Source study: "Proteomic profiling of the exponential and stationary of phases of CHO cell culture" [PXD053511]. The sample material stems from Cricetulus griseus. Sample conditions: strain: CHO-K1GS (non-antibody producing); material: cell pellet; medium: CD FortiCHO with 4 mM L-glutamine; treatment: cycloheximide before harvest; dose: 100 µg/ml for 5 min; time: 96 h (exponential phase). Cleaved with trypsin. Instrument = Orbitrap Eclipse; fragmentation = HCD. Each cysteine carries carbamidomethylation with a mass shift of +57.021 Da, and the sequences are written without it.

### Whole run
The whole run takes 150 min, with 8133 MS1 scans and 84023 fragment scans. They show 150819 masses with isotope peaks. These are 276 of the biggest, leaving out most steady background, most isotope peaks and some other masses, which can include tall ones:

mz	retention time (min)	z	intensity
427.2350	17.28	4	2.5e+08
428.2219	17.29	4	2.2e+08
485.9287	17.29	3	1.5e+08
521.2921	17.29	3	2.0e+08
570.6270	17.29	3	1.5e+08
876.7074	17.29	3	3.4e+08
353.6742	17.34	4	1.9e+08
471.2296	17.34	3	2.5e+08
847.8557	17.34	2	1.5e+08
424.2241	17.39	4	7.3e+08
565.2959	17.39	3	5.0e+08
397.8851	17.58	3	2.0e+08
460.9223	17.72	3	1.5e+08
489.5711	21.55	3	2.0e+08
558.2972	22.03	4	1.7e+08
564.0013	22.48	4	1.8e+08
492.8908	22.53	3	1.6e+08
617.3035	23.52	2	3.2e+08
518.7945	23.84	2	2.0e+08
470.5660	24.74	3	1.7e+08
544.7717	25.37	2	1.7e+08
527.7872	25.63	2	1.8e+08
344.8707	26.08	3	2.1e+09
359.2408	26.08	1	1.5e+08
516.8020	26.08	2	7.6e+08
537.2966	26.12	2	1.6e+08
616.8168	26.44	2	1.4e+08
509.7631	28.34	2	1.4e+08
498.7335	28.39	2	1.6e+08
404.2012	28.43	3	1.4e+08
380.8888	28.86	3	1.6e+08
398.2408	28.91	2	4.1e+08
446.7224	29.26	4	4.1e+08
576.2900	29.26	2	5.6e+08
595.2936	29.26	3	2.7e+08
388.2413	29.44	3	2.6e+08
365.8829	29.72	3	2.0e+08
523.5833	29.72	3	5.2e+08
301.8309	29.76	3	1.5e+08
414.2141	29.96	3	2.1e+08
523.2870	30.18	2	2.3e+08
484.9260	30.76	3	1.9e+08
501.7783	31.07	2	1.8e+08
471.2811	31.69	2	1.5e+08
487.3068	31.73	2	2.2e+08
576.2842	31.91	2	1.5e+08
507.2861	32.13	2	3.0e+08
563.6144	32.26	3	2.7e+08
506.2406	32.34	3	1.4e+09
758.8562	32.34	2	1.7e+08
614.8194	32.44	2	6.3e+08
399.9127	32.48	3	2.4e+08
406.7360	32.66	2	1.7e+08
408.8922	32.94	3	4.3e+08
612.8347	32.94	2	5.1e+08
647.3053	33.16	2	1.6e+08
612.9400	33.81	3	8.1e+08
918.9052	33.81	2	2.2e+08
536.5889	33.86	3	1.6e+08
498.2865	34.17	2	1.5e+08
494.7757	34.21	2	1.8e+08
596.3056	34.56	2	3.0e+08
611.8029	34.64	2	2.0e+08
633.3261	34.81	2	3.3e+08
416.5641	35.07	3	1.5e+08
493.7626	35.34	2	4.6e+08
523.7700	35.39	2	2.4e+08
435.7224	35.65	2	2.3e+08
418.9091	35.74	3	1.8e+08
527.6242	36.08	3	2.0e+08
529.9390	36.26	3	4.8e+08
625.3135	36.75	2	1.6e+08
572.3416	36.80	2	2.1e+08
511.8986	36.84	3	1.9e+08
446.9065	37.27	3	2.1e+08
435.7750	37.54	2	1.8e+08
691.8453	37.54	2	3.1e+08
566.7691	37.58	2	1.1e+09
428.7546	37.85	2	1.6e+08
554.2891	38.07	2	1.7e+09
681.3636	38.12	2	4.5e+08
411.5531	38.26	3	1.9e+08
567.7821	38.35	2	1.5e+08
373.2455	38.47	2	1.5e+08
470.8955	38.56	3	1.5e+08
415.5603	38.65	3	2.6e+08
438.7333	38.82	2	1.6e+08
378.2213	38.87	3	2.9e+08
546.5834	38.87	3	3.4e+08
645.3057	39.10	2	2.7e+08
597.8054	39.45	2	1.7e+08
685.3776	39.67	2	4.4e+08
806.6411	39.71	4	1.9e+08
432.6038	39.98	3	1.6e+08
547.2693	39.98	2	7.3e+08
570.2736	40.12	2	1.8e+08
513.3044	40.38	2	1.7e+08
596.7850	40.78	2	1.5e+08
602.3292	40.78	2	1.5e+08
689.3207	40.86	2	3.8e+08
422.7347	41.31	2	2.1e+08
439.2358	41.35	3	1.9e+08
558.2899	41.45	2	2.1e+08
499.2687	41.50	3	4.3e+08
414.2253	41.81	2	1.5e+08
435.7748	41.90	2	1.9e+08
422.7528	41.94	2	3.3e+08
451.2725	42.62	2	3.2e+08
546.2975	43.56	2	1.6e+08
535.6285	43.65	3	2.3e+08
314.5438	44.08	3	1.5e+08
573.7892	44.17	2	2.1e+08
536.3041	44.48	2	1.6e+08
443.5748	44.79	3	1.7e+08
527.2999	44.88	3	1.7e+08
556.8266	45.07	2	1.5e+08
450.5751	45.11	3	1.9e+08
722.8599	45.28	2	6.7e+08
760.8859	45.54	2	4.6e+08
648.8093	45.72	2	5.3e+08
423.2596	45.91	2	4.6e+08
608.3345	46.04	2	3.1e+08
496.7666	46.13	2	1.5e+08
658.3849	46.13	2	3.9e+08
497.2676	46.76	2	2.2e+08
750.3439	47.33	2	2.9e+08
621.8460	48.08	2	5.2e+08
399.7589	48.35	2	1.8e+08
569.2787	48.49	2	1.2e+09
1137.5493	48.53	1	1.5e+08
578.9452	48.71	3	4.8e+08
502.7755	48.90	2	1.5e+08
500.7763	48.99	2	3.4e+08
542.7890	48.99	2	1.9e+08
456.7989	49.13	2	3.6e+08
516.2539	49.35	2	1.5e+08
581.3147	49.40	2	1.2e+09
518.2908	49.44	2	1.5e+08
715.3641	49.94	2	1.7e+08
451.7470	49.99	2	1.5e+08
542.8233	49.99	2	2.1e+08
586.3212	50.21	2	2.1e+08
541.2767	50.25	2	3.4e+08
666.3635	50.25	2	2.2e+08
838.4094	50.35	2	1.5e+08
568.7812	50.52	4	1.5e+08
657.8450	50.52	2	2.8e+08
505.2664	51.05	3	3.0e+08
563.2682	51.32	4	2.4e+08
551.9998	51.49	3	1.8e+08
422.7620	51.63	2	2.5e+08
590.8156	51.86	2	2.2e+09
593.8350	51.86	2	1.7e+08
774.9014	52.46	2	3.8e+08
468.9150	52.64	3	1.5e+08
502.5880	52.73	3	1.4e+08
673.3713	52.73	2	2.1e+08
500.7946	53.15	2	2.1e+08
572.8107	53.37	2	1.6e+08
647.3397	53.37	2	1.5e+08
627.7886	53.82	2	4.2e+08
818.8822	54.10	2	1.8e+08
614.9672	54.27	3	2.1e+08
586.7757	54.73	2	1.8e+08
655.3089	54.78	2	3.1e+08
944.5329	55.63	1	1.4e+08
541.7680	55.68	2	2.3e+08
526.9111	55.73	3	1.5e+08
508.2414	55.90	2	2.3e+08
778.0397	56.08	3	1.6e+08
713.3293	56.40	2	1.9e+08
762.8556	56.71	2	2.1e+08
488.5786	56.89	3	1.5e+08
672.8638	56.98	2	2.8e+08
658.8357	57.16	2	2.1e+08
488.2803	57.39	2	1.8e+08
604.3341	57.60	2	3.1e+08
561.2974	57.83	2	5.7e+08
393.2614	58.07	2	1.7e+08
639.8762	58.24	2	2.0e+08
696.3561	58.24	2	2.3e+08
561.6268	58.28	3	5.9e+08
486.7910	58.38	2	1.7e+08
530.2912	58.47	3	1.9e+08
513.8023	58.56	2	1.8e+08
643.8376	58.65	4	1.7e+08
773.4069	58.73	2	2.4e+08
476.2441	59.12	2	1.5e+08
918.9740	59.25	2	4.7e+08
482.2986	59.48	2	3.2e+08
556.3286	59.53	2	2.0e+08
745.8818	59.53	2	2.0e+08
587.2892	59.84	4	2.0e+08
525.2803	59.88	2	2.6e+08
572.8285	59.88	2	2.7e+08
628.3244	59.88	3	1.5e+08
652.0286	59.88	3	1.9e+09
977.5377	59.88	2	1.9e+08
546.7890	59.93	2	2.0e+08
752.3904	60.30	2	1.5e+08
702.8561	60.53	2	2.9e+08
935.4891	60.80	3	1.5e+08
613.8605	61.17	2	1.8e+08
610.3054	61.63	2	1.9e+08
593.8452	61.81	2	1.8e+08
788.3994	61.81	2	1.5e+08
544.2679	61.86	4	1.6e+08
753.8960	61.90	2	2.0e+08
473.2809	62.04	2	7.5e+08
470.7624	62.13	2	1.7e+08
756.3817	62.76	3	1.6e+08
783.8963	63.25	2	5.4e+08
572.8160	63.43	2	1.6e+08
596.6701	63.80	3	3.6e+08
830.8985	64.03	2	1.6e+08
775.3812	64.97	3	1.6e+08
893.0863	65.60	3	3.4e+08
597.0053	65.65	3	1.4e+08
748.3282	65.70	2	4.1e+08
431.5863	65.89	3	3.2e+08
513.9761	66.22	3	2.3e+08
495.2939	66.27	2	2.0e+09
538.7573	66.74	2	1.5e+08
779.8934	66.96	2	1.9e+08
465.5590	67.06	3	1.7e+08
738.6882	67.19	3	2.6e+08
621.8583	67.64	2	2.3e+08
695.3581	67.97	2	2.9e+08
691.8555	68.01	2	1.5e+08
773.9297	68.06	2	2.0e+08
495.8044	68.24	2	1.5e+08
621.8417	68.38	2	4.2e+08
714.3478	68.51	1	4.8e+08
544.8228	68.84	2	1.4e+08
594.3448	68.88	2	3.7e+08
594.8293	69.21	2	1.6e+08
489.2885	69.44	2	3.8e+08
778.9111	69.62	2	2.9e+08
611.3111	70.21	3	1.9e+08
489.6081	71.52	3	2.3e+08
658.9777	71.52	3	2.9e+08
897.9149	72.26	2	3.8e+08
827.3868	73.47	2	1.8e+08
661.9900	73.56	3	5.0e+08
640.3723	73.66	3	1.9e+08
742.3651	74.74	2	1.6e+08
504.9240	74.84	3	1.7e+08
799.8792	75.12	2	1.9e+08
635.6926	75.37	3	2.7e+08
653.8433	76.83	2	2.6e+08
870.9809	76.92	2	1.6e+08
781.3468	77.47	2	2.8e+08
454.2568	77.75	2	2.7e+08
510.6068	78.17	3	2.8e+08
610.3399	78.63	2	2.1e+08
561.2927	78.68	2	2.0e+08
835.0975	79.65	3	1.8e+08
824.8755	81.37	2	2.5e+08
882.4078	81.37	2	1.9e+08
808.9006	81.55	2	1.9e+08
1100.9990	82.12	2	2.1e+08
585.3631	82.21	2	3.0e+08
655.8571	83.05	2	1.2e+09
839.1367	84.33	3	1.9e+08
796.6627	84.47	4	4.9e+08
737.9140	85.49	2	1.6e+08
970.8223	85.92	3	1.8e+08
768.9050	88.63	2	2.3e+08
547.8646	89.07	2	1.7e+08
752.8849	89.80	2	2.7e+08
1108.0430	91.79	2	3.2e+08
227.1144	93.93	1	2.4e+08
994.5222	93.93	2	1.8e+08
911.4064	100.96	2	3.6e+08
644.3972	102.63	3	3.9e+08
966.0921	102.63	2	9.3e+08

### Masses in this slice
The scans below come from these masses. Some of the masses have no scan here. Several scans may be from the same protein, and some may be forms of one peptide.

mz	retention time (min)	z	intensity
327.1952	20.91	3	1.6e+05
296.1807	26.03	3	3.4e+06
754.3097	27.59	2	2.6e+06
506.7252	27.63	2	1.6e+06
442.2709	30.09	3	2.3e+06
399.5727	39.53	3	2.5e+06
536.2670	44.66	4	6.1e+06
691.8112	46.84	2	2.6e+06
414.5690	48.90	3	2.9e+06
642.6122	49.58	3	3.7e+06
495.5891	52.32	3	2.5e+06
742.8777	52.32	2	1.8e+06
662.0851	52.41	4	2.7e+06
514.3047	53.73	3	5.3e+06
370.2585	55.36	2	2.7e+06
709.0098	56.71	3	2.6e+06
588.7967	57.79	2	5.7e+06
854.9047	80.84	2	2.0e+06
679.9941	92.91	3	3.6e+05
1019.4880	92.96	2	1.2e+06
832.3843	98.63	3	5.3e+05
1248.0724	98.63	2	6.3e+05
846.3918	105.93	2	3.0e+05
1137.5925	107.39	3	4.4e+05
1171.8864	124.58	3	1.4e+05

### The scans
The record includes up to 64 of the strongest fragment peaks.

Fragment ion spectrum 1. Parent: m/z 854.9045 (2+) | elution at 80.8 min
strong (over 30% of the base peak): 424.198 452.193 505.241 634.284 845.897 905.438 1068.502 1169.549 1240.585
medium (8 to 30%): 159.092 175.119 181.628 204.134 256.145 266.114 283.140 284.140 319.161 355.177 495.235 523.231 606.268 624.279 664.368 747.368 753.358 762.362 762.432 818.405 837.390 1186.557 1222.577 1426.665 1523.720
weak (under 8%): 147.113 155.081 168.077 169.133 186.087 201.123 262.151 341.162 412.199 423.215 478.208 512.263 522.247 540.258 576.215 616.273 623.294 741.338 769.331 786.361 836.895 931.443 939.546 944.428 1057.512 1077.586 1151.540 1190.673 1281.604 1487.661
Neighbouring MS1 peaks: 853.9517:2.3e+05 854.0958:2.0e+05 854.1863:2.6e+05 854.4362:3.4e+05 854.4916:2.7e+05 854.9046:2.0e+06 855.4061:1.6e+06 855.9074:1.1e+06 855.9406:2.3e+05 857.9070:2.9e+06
Peak labels: y1 +K (147.113), y2 +G (204.134), y3 +D (319.161), y4 +W (505.241), y5 +E (634.284), y6 +I (747.368), y7 +A (818.405), y8 +S (905.438), y9 +Y (1068.502), y10 +T (1169.549), y11 +A (1240.585), y12 +W (1426.665), y13 +P (1523.720), y13^2+ (762.362), b2 +QG (186.087), b3 +P (283.140), b5 +WA (540.258), y5-H2O (616.273), y10-H2O (1151.540), y11-H2O (1222.577), y13-H2O^2+ (753.358), b2-H2O (168.077), b3-NH3 (266.114), b4-NH3 (452.193), b5-H2O (522.247), b5-NH3 (523.231), b6-H2O (623.294), b6-NH3 (624.279), b7-H2O (786.361), b9-H2O (944.428), b10-H2O (1057.512), b11-H2O (1186.557), b13-H2O (1487.661), a5 (512.263), precursor-H2O^2+ (845.897), int GP (155.081), int PW-CO (256.145), int PW (284.140), int GPW (341.162), int PWA (355.177), int GPWA (412.199), imm(W) (159.092)
Call: QGPWATYSAIEWDGK (very strong)

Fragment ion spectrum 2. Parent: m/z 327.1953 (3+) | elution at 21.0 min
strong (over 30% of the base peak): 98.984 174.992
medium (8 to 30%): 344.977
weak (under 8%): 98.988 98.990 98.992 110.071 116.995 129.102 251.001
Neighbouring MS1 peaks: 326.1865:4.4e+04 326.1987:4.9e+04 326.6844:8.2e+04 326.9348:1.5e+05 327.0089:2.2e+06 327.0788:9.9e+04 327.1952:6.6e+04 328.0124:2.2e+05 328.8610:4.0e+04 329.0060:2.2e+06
Peak labels: imm(H) (110.071)
Call: LLPSSHVAR (weak)

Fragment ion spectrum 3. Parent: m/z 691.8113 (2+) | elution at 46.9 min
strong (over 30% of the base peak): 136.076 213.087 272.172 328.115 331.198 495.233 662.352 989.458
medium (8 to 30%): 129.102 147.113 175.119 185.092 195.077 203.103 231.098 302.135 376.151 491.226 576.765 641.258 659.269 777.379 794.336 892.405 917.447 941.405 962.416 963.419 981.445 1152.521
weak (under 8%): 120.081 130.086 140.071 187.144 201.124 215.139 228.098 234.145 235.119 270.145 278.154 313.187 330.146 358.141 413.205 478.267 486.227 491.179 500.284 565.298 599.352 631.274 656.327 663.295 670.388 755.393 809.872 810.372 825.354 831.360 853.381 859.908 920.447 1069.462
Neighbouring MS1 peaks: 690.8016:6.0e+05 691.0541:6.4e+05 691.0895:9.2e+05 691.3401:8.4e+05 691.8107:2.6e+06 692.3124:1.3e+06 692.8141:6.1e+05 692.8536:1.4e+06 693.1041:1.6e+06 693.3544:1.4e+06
Peak labels: y1 +K (147.113), y2 +S (234.145), y3 +P (331.198), y4 +F (478.267), y5 +S (565.298), y6 +P (662.352), y7 +D (777.379), y8 +D (892.405), y9 +P (989.458), y9^2+ (495.233), y10 +Y (1152.521), y10^2+ (576.765), b2 +ET (231.098), y1-H2O (129.102), y1-NH3 (130.086), y3-H2O (313.187), y9-H2O^2+ (486.227), b2-H2O (213.087), b3-H2O (376.151), a2 (203.103), int PS (185.092), int PDD (328.115), int YPDD (491.179), int PDDPSF (659.269), imm(F) (120.081), imm(Y) (136.076)
Call: ETYPDDPSFPSK (very strong)
Further peaks fit a co-eluting peptide: HPPCQNEVPKETEAVSGTEAVIDPR (4+), giving y1 (175.119), b2 (235.119), y2 (272.172), y4 (500.284), y5 (599.352), y6 (670.388), b8 (962.416)

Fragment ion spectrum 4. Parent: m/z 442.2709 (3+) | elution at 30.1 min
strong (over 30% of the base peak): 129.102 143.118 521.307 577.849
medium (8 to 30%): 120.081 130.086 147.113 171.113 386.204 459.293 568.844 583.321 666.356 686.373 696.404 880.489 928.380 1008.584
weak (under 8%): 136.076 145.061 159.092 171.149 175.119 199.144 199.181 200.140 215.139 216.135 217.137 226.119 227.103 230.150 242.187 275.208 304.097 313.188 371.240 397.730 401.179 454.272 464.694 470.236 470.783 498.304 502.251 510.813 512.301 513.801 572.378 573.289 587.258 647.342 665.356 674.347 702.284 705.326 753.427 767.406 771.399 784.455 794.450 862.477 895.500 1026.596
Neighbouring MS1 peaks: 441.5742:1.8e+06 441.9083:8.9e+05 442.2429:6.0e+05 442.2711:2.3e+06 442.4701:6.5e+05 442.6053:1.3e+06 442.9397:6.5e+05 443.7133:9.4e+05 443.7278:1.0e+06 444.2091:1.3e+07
Peak labels: y1 +K (147.113), y2 +K (275.208), y4 +PS (459.293), y4^2+ (230.150), y5 +L (572.378), y7 +PD (784.455), y8^2+ +R (470.783), y9^2+ +T (521.307), y10^2+ +I (577.849), b2 +GI (171.113), b7 (753.427), y1-H2O (129.102), y1-NH3 (130.086), y9-H2O^2+ (512.301), y10-H2O^2+ (568.844), a2 (143.118), int IT (215.139), int SK (216.135), int PSK (313.188), int ITR (371.240), int TRPD (470.236)
Call: GIITRPDLPSKK (very strong)

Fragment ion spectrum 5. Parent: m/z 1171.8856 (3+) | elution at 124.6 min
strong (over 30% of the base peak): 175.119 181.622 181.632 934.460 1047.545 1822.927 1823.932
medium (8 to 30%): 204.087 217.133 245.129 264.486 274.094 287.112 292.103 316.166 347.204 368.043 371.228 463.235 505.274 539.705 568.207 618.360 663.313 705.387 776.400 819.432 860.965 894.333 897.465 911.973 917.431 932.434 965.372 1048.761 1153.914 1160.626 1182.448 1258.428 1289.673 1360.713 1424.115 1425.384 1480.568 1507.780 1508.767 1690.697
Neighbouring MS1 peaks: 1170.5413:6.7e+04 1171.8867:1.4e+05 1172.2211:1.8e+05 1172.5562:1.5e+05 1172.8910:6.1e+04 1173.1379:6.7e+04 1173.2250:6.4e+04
Peak labels: y1 +R (175.119), y3 +TA (347.204), y5 +SA (505.274), y6 +L (618.360), y7 +S (705.387), y8 +N (819.432), y9 +D (934.460), y10 +I (1047.545), y11 +L (1160.626), y12 +E (1289.673), y13 +A (1360.713), y14 +F (1507.780), y17 +PFA (1822.927), y17^2+ (911.973), b5 (568.207), b7 +YY (894.333), b8 +A (965.372), b13 (1480.568), b15 +PL (1690.697), y9-NH3 (917.431), int PF-CO (217.133), int PF (245.129), int PFA (316.166), int PFAF (463.235), int PFAFAE (663.313), y17 isotope (1823.932)
Call: SGMYEYYASEGQNPLPFAFAELIDNSLSATAR with an M+1 precursor (very strong)

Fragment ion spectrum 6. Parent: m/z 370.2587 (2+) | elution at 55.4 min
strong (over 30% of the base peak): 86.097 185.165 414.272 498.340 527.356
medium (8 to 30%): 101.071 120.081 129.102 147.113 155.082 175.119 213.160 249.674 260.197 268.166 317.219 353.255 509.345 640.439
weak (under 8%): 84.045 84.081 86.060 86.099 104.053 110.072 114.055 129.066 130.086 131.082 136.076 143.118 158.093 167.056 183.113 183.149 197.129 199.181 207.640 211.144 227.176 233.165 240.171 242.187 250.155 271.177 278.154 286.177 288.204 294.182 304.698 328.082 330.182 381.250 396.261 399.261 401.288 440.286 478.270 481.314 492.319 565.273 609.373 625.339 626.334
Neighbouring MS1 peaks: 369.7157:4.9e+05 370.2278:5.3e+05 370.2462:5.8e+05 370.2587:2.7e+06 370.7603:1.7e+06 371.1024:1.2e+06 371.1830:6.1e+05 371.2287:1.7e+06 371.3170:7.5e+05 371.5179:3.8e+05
Peak labels: y1 +K (147.113), y2 +L (260.197), y3 +G (317.219), y4 +P (414.272), y4^2+ (207.640), y5 +L (527.356), y6 +I (640.439), b2 +VI (213.160), y1-H2O (129.102), y1-NH3 (130.086), y2-H2O (242.187), y4-H2O (396.261), a2 (185.165), int PG (155.082), int LP-CO (183.149), int IL-CO (199.181), int LP (211.144), int IL (227.176), int LPG (268.166), int ILPG (381.250), imm(K-NH3) (84.081), imm(L/I) (86.097)
Call: VILPGLK (very strong)

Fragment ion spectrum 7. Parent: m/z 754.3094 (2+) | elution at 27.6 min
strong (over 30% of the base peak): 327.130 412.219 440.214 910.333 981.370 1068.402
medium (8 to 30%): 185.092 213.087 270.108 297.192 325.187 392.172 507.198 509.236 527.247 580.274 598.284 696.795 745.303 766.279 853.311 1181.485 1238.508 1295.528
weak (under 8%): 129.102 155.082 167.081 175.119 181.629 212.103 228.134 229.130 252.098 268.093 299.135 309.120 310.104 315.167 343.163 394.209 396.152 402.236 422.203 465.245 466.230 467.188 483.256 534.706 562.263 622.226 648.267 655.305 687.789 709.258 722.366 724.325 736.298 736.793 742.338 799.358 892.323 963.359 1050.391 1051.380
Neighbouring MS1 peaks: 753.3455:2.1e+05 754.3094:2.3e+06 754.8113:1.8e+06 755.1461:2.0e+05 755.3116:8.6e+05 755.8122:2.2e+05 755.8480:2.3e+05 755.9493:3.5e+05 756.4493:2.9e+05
Peak labels: y1 +R (175.119), y3 +GC (392.172), y4 +D (507.198), y5 +D (622.226), y6 +S (709.258), y7 +G (766.279), y8 +S (853.311), y9 +G (910.333), y10 +A (981.370), y11 +S (1068.402), y11^2+ (534.706), y12 +L (1181.485), y13 +G (1238.508), y14 +G (1295.528), y14^2+ (648.267), y15^2+ +P (696.795), b2 +DP (213.087), b3 +G (270.108), b4 +G (327.130), b5 +L (440.214), b6 +S (527.247), b7 +A (598.284), b8 +G (655.305), b9 +S (742.338), b10 +G (799.358), y9-H2O (892.323), y10-H2O (963.359), y11-H2O (1050.391), y11-NH3 (1051.380), y15-H2O^2+ (687.789), b3-H2O (252.098), b4-H2O (309.120), b5-H2O (422.203), b6-H2O (509.236), b7-H2O (580.274), b9-H2O (724.325), a2 (185.092), a4 (299.135), a5 (412.219), precursor-H2O^2+ (745.303), int PG (155.082), int PGG (212.103), int GGL (228.134), int GGLS (315.167), int PGGL (325.187), int PGGLSA (483.256)
Call: DPGGLSAGSGSDDGCR (very strong)

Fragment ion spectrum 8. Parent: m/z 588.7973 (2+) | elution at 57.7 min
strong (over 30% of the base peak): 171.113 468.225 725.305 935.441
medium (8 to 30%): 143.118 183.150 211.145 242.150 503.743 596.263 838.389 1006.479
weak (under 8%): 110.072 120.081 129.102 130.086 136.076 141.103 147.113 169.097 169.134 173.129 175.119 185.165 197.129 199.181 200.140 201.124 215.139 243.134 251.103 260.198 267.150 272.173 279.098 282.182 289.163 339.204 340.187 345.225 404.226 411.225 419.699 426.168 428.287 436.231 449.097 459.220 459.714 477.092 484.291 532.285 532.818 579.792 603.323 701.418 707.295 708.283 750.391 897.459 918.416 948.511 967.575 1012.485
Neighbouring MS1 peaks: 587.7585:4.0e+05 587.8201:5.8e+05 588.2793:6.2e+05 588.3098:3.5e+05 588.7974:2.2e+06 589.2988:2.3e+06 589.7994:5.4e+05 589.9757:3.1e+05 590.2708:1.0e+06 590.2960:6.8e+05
Peak labels: y1 +R (175.119), y2 +N (289.163), y3 +F (436.231), y4 +C (596.263), y5 +E (725.305), y6 +I (838.389), y6^2+ (419.699), y7 +P (935.441), y7^2+ (468.225), y8 +A (1006.479), y8^2+ (503.743), b2 +GL (171.113), b3 +A (242.150), b4 +P (339.204), y5-H2O (707.295), y5-NH3 (708.283), y7-NH3 (918.416), y7-H2O^2+ (459.220), y7-NH3^2+ (459.714), a2 (143.118), precursor-H2O^2+ (579.792), int AP-CO (141.103), int AP (169.097), int PI-CO (183.150), int PI (211.145), int IE-CO (215.139), int IE (243.134), int LAP (282.182), int PIE (340.187), int APIE (411.225), imm(F) (120.081)
Call: GLAPIECFNR (very strong)

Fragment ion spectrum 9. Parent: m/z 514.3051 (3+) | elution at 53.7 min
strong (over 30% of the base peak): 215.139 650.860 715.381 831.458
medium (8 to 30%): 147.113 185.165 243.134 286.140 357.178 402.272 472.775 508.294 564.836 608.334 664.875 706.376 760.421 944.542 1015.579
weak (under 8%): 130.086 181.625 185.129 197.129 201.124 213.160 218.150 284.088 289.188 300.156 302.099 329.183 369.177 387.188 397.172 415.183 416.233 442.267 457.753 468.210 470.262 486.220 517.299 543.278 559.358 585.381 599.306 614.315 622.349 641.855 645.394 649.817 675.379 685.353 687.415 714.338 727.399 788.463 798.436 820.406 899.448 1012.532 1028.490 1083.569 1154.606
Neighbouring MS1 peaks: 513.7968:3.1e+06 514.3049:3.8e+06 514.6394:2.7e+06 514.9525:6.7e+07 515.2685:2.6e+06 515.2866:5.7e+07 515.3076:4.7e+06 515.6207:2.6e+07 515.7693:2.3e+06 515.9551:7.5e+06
Against scan 6, the neutral mass is about 801.39 Da heavier. The peaks in common include that scan's b2 and y1. Shifted by that mass, divided by the ion's charge: scan 6's y4^2+ to 608.334 (y11^2+ here).
Peak labels: y1 +K (147.113), y7 (820.406), y11^2+ (608.334), y12^2+ +L (664.875), b2 +VI (213.160), y1-NH3 (130.086), a2 (185.165)
Call: VILPGLKEDSQTLK (strong)
Further peaks fit a co-eluting peptide: LEGDLALADKDLAAK (3+), giving y2 (218.150), b2 (243.134), y3 (289.188), b3 (300.156), y4 (402.272), b4 (415.183), y5 (517.299), b6 (599.306), y6 (645.394), y7 (760.421), y8 (831.458), y9 (944.542), y10 (1015.579)

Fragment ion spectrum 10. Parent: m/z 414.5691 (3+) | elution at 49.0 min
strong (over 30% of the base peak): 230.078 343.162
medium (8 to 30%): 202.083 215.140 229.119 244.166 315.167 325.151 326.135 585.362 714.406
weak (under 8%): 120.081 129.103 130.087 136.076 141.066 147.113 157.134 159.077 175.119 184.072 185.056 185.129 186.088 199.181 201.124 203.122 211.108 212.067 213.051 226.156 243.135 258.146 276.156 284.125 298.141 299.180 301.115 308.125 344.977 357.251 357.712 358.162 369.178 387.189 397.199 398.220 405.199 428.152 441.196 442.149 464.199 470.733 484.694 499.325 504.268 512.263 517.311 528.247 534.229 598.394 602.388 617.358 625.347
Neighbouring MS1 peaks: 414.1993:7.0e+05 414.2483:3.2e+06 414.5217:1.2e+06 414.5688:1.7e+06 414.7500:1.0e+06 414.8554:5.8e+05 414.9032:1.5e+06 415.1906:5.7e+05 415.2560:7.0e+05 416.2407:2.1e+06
Peak labels: y1 +K (147.113), y2 +E (276.156), y3 +E (405.199), y4 +V (504.268), y5 +I (617.358), b3 +FLH (398.220), b4 +N (512.263), b5 +L (625.347), y1-H2O (129.103), y1-NH3 (130.087), y2-H2O (258.146), y3-H2O (387.189), imm(F) (120.081)
Call: FLHNLIVEEK (strong)

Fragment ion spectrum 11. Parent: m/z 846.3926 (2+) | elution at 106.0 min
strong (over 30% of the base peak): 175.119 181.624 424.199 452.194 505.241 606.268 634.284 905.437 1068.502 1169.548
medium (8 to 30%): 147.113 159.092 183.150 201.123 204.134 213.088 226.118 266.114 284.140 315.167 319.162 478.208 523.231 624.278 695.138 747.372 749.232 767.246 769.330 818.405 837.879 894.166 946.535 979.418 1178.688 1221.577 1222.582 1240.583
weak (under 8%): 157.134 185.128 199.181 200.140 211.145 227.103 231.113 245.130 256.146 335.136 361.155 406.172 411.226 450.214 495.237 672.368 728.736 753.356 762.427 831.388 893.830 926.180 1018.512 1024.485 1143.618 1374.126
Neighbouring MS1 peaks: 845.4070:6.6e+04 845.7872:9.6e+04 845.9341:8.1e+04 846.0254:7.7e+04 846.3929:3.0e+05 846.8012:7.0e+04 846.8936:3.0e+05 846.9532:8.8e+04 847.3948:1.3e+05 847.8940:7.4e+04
Against scan 1, this peptide measures about 17.02 Da lighter. Recurring here: scan 1's y4, y5, y6, y7, y8, y9, y10 and y11. Moved by the same mass: that scan's b3 to 266.114, b5 to 523.231.
Peak labels: y1 +K (147.113), y2 +G (204.134), y3 +D (319.162), y4 +W (505.241), y5 +E (634.284), y6 +I (747.372), y7 +A (818.405), y8 +S (905.437), y9 +Y (1068.502), y10 +T (1169.548), y11 +A (1240.583), b3 +(pyro)-QGP (266.114), b4 +W (452.194), b5 +A (523.231), b6 +T (624.278), y11-H2O (1222.582), y13-H2O^2+ (753.356), b6-H2O (606.268), b7-H2O (769.330), a4 (424.199), a5 (495.237), precursor-NH3^2+ (837.879), int AI-CO (157.134), int AI (185.128), int PW-CO (256.146), int PW (284.140), imm(W) (159.092)
Call: (pyro)-QGPWATYSAIEWDGK (very strong)

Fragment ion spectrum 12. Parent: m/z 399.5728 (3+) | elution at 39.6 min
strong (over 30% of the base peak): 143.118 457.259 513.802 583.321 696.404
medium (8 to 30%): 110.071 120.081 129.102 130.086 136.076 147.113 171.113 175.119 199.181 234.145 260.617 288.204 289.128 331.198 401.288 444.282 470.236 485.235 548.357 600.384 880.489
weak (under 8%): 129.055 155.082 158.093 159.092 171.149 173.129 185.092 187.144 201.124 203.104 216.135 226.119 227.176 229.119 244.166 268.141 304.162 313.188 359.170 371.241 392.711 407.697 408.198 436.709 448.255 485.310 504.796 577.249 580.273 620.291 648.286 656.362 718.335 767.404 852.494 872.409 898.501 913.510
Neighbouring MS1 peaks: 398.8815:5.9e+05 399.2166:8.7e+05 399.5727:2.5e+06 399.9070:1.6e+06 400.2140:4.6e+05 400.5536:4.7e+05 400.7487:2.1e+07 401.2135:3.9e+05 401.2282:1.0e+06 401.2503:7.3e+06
Relative to scan 4, the neutral mass is about 128.09 Da lighter. The peaks in common include that scan's b2 and y1. Moved by the same mass, divided by the ion's charge: scan 4's y4 to 331.198 (y3 here), y5 to 444.282 (y4 here), y7 to 656.362 (y6 here), y9^2+ to 457.259 (y8^2+ here), y10^2+ to 513.802 (y9^2+ here).
Peak labels: y1 +K (147.113), y2 +S (234.145), y3 +P (331.198), y4 +L (444.282), y6 +PD (656.362), y8 +TR (913.510), y8^2+ (457.259), y9^2+ +I (513.802), b2 +GI (171.113), y1-H2O (129.102), y1-NH3 (130.086), y2-H2O (216.135), y3-H2O (313.188), y8-H2O^2+ (448.255), y9-H2O^2+ (504.796), a2 (143.118), int PS (185.092), int II-CO (199.181), int DL-CO (201.124), int II (227.176), int DL (229.119), int ITR (371.241), int TRPD (470.236)
Call: GIITRPDLPSK (very strong)

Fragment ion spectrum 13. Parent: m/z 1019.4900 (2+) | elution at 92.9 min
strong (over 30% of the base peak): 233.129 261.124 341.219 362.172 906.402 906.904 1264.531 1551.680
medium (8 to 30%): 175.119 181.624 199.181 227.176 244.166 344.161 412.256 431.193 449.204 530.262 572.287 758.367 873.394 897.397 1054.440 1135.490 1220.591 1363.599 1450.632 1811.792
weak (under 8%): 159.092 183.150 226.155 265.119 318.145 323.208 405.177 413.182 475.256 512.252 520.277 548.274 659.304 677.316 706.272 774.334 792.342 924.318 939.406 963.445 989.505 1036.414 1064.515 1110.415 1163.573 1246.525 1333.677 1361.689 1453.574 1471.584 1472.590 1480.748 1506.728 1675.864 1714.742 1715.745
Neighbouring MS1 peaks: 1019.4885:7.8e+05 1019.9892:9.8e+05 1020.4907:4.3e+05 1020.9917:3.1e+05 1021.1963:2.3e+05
Peak labels: y2 +PK (244.166), y3 +P (341.219), y4 +A (412.256), y5 +C (572.287), y6 +W (758.367), y7 +D (873.394), y9 +DF (1135.490), y10 +E (1264.531), y11 +V (1363.599), y12 +S (1450.632), y13 +T (1551.680), y14 +Y (1714.742), y15 +P (1811.792), y15^2+ (906.402), b2 +LI (227.176), y2-H2O (226.155), y3-H2O (323.208), y10-H2O (1246.525), y15-H2O^2+ (897.397), a2 (199.181), int PY-CO (233.129), int PY (261.124), int YT (265.119), int PYT-H2O (344.161), int PYT (362.172), int PYTS (449.204), int IPYT (475.256), int PYTSV (548.274), int PYTSVE (677.316), imm(W) (159.092), y15^2+ isotope (906.904), y14 isotope (1715.745)
Call: LIPYTSVEDFDWCAPPK (very strong)

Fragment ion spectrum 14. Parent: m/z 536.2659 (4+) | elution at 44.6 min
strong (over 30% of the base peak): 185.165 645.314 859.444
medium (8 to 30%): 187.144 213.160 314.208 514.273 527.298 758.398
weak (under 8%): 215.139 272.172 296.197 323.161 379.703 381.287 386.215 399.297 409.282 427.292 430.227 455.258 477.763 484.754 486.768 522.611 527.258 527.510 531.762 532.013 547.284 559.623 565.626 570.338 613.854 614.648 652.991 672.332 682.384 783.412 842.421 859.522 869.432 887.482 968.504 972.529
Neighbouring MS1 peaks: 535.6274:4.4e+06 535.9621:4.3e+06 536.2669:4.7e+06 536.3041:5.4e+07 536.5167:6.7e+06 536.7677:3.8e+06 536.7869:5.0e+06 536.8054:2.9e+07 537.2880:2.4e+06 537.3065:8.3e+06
Peak labels: y2 +PR (272.172), y10^2+ (570.338), y11^2+ +S (613.854), y12^2+ +H (682.384), y12^3+ (455.258), y14^2+ +SD (783.412), y14^3+ (522.611), y15^3+ +E (565.626), y16^3+ +F (614.648), y17^3+ +D (652.991), precursor-H2O^4+ (531.762), precursor-NH3^4+ (532.013)
Call: QGDFESDHSGYVRPVPVPR (strong)
Further peaks fit a co-eluting peptide: VITIMQNPR (2+), giving b2 (213.160), b3 (314.208), y3 (386.215), b4 (427.292), y4 (514.273), y5 (645.314), y6 (758.398), y7 (859.444), y8 (972.529)

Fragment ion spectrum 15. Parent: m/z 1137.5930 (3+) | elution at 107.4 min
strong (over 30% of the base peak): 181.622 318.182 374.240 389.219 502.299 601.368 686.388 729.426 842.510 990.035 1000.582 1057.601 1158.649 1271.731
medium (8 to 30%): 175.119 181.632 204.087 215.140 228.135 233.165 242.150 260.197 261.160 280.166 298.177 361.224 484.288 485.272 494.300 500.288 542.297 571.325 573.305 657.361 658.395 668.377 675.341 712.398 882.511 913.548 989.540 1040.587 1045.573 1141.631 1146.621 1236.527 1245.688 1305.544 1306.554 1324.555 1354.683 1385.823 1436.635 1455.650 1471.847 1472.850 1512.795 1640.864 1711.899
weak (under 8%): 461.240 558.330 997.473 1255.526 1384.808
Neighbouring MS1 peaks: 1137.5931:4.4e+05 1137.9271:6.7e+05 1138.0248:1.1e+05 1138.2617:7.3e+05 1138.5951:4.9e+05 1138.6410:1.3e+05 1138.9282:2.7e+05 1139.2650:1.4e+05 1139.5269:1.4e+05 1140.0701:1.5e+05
Peak labels: y2 +IK (260.197), y3 +N (374.240), y4 +Q (502.299), y5 +V (601.368), y6 +Q (729.426), y7 +I (842.510), y8 +A (913.548), y9 +S (1000.582), y10 +G (1057.601), y11 +T (1158.649), y12 +L (1271.731), y13 +I (1384.808), y14 +S (1471.847), b2 +FL (261.160), b3 +G (318.182), b4 +A (389.219), b6 +PS (573.305), b7 +L (686.388), b9 +PV (882.511), b10 +Y (1045.573), b11 +T (1146.621), b12 +V (1245.688), y4-H2O (484.288), y4-NH3 (485.272), y6-NH3 (712.398), y11-NH3 (1141.631), y26-NH3^2+ (1354.683), b7-H2O (668.377), a2 (233.165), a4 (361.224), a7 (658.395), int LT (215.140), int QV (228.135), int IQ (242.150), int PSL-H2O (280.166), int PSL (298.177), int PVYT (461.240), int PSLPV (494.300), int PSLPVY (657.361), int PVYTVD (675.341), y14 isotope (1472.850)
Call: FLGAPSLPVYTVDCSSSGTSILTGSAIQVQNIK (very strong)

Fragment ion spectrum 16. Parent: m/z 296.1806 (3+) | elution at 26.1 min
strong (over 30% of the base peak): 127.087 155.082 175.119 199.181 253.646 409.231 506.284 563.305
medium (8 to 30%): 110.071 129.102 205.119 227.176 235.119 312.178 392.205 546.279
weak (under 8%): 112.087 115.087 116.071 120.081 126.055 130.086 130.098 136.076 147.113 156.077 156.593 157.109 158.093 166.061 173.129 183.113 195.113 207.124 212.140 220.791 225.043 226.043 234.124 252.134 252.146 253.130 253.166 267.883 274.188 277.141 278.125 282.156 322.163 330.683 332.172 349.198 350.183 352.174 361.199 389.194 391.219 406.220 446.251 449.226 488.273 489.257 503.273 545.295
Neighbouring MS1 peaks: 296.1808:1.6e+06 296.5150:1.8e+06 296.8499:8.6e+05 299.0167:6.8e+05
Peak labels: y1 +R (175.119), y2 +H (312.178), y2^2+ (156.593), y3 +P (409.231), y3^2+ (205.119), y4 +P (506.284), y4^2+ (253.646), y5 +G (563.305), y5^2+ (282.156), y6^2+ +P (330.683), y6^3+ (220.791), b2 +LL (227.176), y1-H2O (157.109), y1-NH3 (158.093), y3-H2O (391.219), y3-NH3 (392.205), y4-H2O (488.273), y4-NH3 (489.257), y5-NH3 (546.279), a2 (199.181), int PG-CO (127.087), int PG (155.082), int PP (195.113), int PH-CO (207.124), int PH (235.119), int PGP (252.134), int PPH (332.172), int GPPH (389.194), imm(H) (110.071), imm(R-NH3) (112.087)
Call: LLPGPPHR (very strong)

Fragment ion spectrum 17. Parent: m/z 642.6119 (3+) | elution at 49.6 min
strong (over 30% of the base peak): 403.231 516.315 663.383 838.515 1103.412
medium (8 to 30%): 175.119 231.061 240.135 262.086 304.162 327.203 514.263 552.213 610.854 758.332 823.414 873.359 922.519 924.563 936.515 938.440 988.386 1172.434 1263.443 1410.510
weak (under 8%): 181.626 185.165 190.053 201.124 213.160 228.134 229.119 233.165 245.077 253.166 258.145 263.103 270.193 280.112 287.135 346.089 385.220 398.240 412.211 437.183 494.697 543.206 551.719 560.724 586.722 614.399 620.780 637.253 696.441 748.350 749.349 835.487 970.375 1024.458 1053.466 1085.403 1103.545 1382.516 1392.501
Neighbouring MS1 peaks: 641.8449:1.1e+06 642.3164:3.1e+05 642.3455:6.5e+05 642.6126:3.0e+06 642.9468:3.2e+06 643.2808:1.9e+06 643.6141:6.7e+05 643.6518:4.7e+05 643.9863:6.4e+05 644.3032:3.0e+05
Peak labels: y1 +R (175.119), y2 +E (304.162), y3 +V (403.231), y4 +I (516.315), y5 +F (663.383), y6 +C (823.414), y6^2+ (412.211), y7 +D (938.440), y8 +D (1053.466), b2 +LR (270.193), b3 +D (385.220), b4 +E (514.263), b6 +ED (758.332), b7 +D (873.359), b7^2+ (437.183), b8 +D (988.386), b8^2+ (494.697), b9 +D (1103.412), b9^2+ (552.213), b10 +C (1263.443), b11 +F (1410.510), y2-NH3 (287.135), b2-NH3 (253.166), b8-H2O (970.375), b9-H2O (1085.403), b9-H2O^2+ (543.206), b11-H2O (1392.501), a11 (1382.516), int IV-CO (185.165), int VE-CO (201.124), int IV (213.160), int VE (229.119), int DD (231.061), int DE (245.077), int DDD (346.089)
Call: LRDEEDDDDCFIVER (very strong)

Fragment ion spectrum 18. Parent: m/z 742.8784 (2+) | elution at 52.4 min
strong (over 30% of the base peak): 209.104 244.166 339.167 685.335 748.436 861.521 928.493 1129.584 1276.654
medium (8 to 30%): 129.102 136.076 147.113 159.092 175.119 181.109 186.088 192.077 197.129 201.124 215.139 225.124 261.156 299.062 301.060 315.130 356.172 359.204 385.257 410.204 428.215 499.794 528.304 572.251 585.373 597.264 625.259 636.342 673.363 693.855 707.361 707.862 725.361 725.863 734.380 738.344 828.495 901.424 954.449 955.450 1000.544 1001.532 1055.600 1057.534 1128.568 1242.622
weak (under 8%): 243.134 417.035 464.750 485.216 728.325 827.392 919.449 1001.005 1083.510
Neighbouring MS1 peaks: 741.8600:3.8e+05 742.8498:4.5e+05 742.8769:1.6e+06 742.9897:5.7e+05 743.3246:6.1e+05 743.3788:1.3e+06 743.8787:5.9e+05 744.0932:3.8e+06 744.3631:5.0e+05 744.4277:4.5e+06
Peak labels: y1 +R (175.119), y8 (828.495), y10 +GD (1000.544), y11 +E (1129.584), y12 +F (1276.654), y13^2+ +H (707.361), b2 +AH (209.104), b3 +F (356.172), b4 +E (485.216), a2 (181.109), y13^2+ isotope (707.862)
Call: AHFEGDGVVEGVIR (strong)

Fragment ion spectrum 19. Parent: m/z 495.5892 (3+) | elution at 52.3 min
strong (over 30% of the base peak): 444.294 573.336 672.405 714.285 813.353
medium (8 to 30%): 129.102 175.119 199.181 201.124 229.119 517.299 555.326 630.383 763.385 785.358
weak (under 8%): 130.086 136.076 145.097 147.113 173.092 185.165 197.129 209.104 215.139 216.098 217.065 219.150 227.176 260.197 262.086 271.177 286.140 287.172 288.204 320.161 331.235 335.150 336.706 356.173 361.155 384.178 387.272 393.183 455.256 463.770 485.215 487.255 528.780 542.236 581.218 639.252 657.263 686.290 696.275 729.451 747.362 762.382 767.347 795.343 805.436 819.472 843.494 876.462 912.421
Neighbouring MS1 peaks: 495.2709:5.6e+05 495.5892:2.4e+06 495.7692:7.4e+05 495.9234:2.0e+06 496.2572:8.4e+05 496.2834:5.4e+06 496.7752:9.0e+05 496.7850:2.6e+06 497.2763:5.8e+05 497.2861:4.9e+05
Same neutral mass as scan 18, at another charge and at about the same time. Shared peaks include scan 18's b2, b3, b4 and y1.
Peak labels: y1 +R (175.119), y2 +I (288.204), y3 +V (387.272), y4 +G (444.294), y5 +E (573.336), y5^2+ (287.172), y6 +V (672.405), y6^2+ (336.706), b2 +AH (209.104), b3 +F (356.173), b4 +E (485.215), b5 +G (542.236), b6 +D (657.263), b7 +G (714.285), b8 +V (813.353), b9 +V (912.421), y2-NH3 (271.177), y5-H2O (555.326), b6-H2O (639.252), b7-H2O (696.275), b8-H2O (795.343), a7 (686.290), a8 (785.358), int VE-CO (201.124), int VE (229.119), int VEG (286.140)
Call: AHFEGDGVVEGVIR (very strong)

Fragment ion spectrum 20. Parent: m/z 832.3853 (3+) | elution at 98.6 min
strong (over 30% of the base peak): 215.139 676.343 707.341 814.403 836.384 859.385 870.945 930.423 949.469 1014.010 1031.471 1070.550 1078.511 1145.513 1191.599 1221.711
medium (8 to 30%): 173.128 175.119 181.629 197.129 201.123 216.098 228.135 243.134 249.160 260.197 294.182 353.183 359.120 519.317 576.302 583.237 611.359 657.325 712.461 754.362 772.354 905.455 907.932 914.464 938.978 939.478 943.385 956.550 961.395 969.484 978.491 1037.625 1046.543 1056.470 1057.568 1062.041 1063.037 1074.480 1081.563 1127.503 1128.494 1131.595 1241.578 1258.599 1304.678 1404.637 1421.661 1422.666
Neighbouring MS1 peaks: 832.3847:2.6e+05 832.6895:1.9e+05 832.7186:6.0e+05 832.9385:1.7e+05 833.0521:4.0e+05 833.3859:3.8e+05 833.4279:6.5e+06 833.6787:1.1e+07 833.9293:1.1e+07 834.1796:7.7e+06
Peak labels: y2 +FK (294.182), y5 +SFE (657.325), y6 +D (772.354), y7 +S (859.385), y8 +A (930.423), y9 +T (1031.471), y10 +N (1145.513), y11 +I (1258.599), y12 +Y (1421.661), b2 +EI (243.134), b8 (961.395), b9 +L (1074.480), y10-H2O (1127.503), y10-NH3 (1128.494), y11-NH3 (1241.578), y12-NH3 (1404.637), b3-H2O (353.183), b5-H2O (583.237), b8-H2O (943.385), b9-H2O (1056.470), a2 (215.139), int QDD (359.120), y12 isotope (1422.666)
Call: EIQDDMQTLYINTASDSFEFK (very strong)

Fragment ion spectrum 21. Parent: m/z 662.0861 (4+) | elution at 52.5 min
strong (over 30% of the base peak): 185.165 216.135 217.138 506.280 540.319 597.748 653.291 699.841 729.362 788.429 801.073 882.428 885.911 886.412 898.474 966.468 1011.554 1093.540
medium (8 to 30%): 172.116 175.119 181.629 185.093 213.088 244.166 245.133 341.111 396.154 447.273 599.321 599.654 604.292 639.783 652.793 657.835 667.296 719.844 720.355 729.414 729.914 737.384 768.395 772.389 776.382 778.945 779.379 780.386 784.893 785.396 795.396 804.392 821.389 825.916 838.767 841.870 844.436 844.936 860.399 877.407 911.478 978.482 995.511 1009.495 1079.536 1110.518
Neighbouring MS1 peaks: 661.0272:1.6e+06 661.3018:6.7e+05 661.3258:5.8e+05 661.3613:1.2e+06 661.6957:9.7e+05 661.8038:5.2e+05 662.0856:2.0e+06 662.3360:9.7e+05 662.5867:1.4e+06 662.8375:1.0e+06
Peak labels: y5 (667.296), y6 +K (795.396), y7 +S (882.428), y8 +L (995.511), y12^2+ (737.384), y14^2+ +DV (844.436), y17^2+ +DSQ (1009.495), y19^2+ +PA (1093.540), y19^3+ (729.362), y21^3+ +SK (801.073), y22^3+ +I (838.767), b2 +MI (245.133), b13^2+ (719.844), b14^2+ +L (776.382), b15^2+ +V (825.916), y8-NH3 (978.482), a2 (217.138), precursor-NH3^4+ (657.835), y14^2+ isotope (844.936)
Call: MISKPADSQDVHELVLSKEDFEK (very strong)

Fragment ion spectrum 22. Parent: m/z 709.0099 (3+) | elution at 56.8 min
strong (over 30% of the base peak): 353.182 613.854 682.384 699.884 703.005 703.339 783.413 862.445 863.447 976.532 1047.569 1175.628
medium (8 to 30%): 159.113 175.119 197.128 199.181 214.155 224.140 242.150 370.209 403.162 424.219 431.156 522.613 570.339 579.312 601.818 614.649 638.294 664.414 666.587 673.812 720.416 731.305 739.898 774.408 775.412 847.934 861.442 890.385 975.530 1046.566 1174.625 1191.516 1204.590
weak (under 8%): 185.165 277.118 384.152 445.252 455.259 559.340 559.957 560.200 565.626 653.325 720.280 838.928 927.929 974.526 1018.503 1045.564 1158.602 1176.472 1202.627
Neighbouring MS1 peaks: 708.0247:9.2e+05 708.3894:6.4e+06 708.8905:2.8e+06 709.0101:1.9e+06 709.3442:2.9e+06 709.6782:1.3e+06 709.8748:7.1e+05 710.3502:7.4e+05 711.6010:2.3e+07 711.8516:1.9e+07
Against scan 14, this peptide measures about 17.03 Da lighter. Shared peaks include scan 14's y10^2+, y11^2+, y12^2+, y14^2+ and y16^3+.
Peak labels: y1 +R (175.119), y6 (664.414), y10^2+ (570.339), y11^2+ +S (613.854), y12^2+ +H (682.384), y13^2+ +D (739.898), y14^2+ +S (783.413), y15^2+ +E (847.934), y16^3+ +F (614.649), b4 (431.156), b5 +E (560.200), b13^2+ (731.305), y14-H2O^2+ (774.408), y15-H2O^2+ (838.928), a4 (403.162), precursor-H2O^3+ (703.005), precursor-NH3^3+ (703.339)
Call: (pyro)-QGDFESDHSGYVRPVPVPR (strong)
Further peaks fit a co-eluting peptide: QLQALSSELAQAR (2+), giving b2 (242.150), b3 (370.209), y4 (445.252), y8 (861.442), y9 (974.526), y10 (1045.564)

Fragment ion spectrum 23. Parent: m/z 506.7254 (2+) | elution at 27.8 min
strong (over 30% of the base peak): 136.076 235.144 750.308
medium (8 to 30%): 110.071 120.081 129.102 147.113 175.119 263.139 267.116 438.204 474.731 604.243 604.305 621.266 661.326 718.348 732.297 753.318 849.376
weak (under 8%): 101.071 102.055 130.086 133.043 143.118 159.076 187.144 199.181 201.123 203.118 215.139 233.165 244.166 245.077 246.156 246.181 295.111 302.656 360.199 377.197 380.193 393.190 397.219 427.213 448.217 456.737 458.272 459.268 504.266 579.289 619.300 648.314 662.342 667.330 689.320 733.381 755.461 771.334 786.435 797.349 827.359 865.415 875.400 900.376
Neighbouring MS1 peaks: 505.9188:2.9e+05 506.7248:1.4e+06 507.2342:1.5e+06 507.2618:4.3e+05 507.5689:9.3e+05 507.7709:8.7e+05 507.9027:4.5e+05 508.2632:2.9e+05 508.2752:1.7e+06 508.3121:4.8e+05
Peak labels: y1 +R (175.119), y2 +A (246.156), y3 +M (377.197), y5 +DE (621.266), y6 +E (750.308), y7 +V (849.376), b2 +YV (263.139), y5-NH3 (604.243), y6-H2O (732.297), a2 (235.144), int ED (245.077), imm(E) (102.055), imm(Y) (136.076)
Call: YVEDEMAR (very strong)
Further peaks fit a co-eluting peptide: HELQANCYEEVK (3+), giving y1 (147.113), y2 (246.181), b3 (380.193), y4 (504.266), b5 (579.289), y5 (667.330), y6 (827.359)

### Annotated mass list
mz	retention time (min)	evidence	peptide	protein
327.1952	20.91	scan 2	LLPSSHVAR (uncertain)	Smchd1, if the peptide is right
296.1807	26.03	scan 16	LLPGPPHR	Smchd1
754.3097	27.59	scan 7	DPGGLSAGSGSDDGCR	Smchd1
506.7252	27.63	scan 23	YVEDEMAR	Smchd1
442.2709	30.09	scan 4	GIITRPDLPSKK	Smchd1
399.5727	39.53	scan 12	GIITRPDLPSK	Smchd1
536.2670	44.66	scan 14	QGDFESDHSGYVRPVPVPR	Smchd1
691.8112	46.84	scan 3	ETYPDDPSFPSK	Smchd1
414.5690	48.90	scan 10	FLHNLIVEEK	Smchd1
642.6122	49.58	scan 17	LRDEEDDDDCFIVER	Smchd1
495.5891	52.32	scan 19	AHFEGDGVVEGVIR	Smchd1
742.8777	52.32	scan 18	AHFEGDGVVEGVIR	Smchd1
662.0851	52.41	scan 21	MISKPADSQDVHELVLSKEDFEK	Smchd1
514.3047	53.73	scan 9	VILPGLKEDSQTLK	Smchd1
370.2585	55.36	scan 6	VILPGLK	Smchd1
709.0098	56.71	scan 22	(pyro)-QGDFESDHSGYVRPVPVPR	Smchd1
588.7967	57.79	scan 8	GLAPIECFNR	Smchd1
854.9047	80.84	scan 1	QGPWATYSAIEWDGK	Smchd1
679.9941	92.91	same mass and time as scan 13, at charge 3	LIPYTSVEDFDWCAPPK	Smchd1
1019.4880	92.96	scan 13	LIPYTSVEDFDWCAPPK	Smchd1
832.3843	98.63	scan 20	EIQDDMQTLYINTASDSFEFK	Smchd1
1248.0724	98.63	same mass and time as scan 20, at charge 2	EIQDDMQTLYINTASDSFEFK	Smchd1
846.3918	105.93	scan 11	(pyro)-QGPWATYSAIEWDGK	Smchd1
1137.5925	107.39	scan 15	FLGAPSLPVYTVDCSSSGTSILTGSAIQVQNIK	Smchd1
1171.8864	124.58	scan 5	SGMYEYYASEGQNPLPFAFAELIDNSLSATAR with an M+1 precursor	Smchd1

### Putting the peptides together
- Scans 1, 3, 4, 5, 6, 7, 8, 9, 10, 11, 12, 13, 14, 15, 16, 17, 18, 19, 20, 21, 22 and 23: 19 peptides of Structural maintenance of chromosomes flexible hinge domain-containing protein 1 (Smchd1, A0A9J7F898). These scans cover residues 8-23, 124-155, 205-223, 249-271, 302-311, 391-425, 434-460, 477-493, 496-505, 578-604, 678-685, 903-916, 919-926 and 969-1001 of its 2003 residues. Scan 2 may belong here too.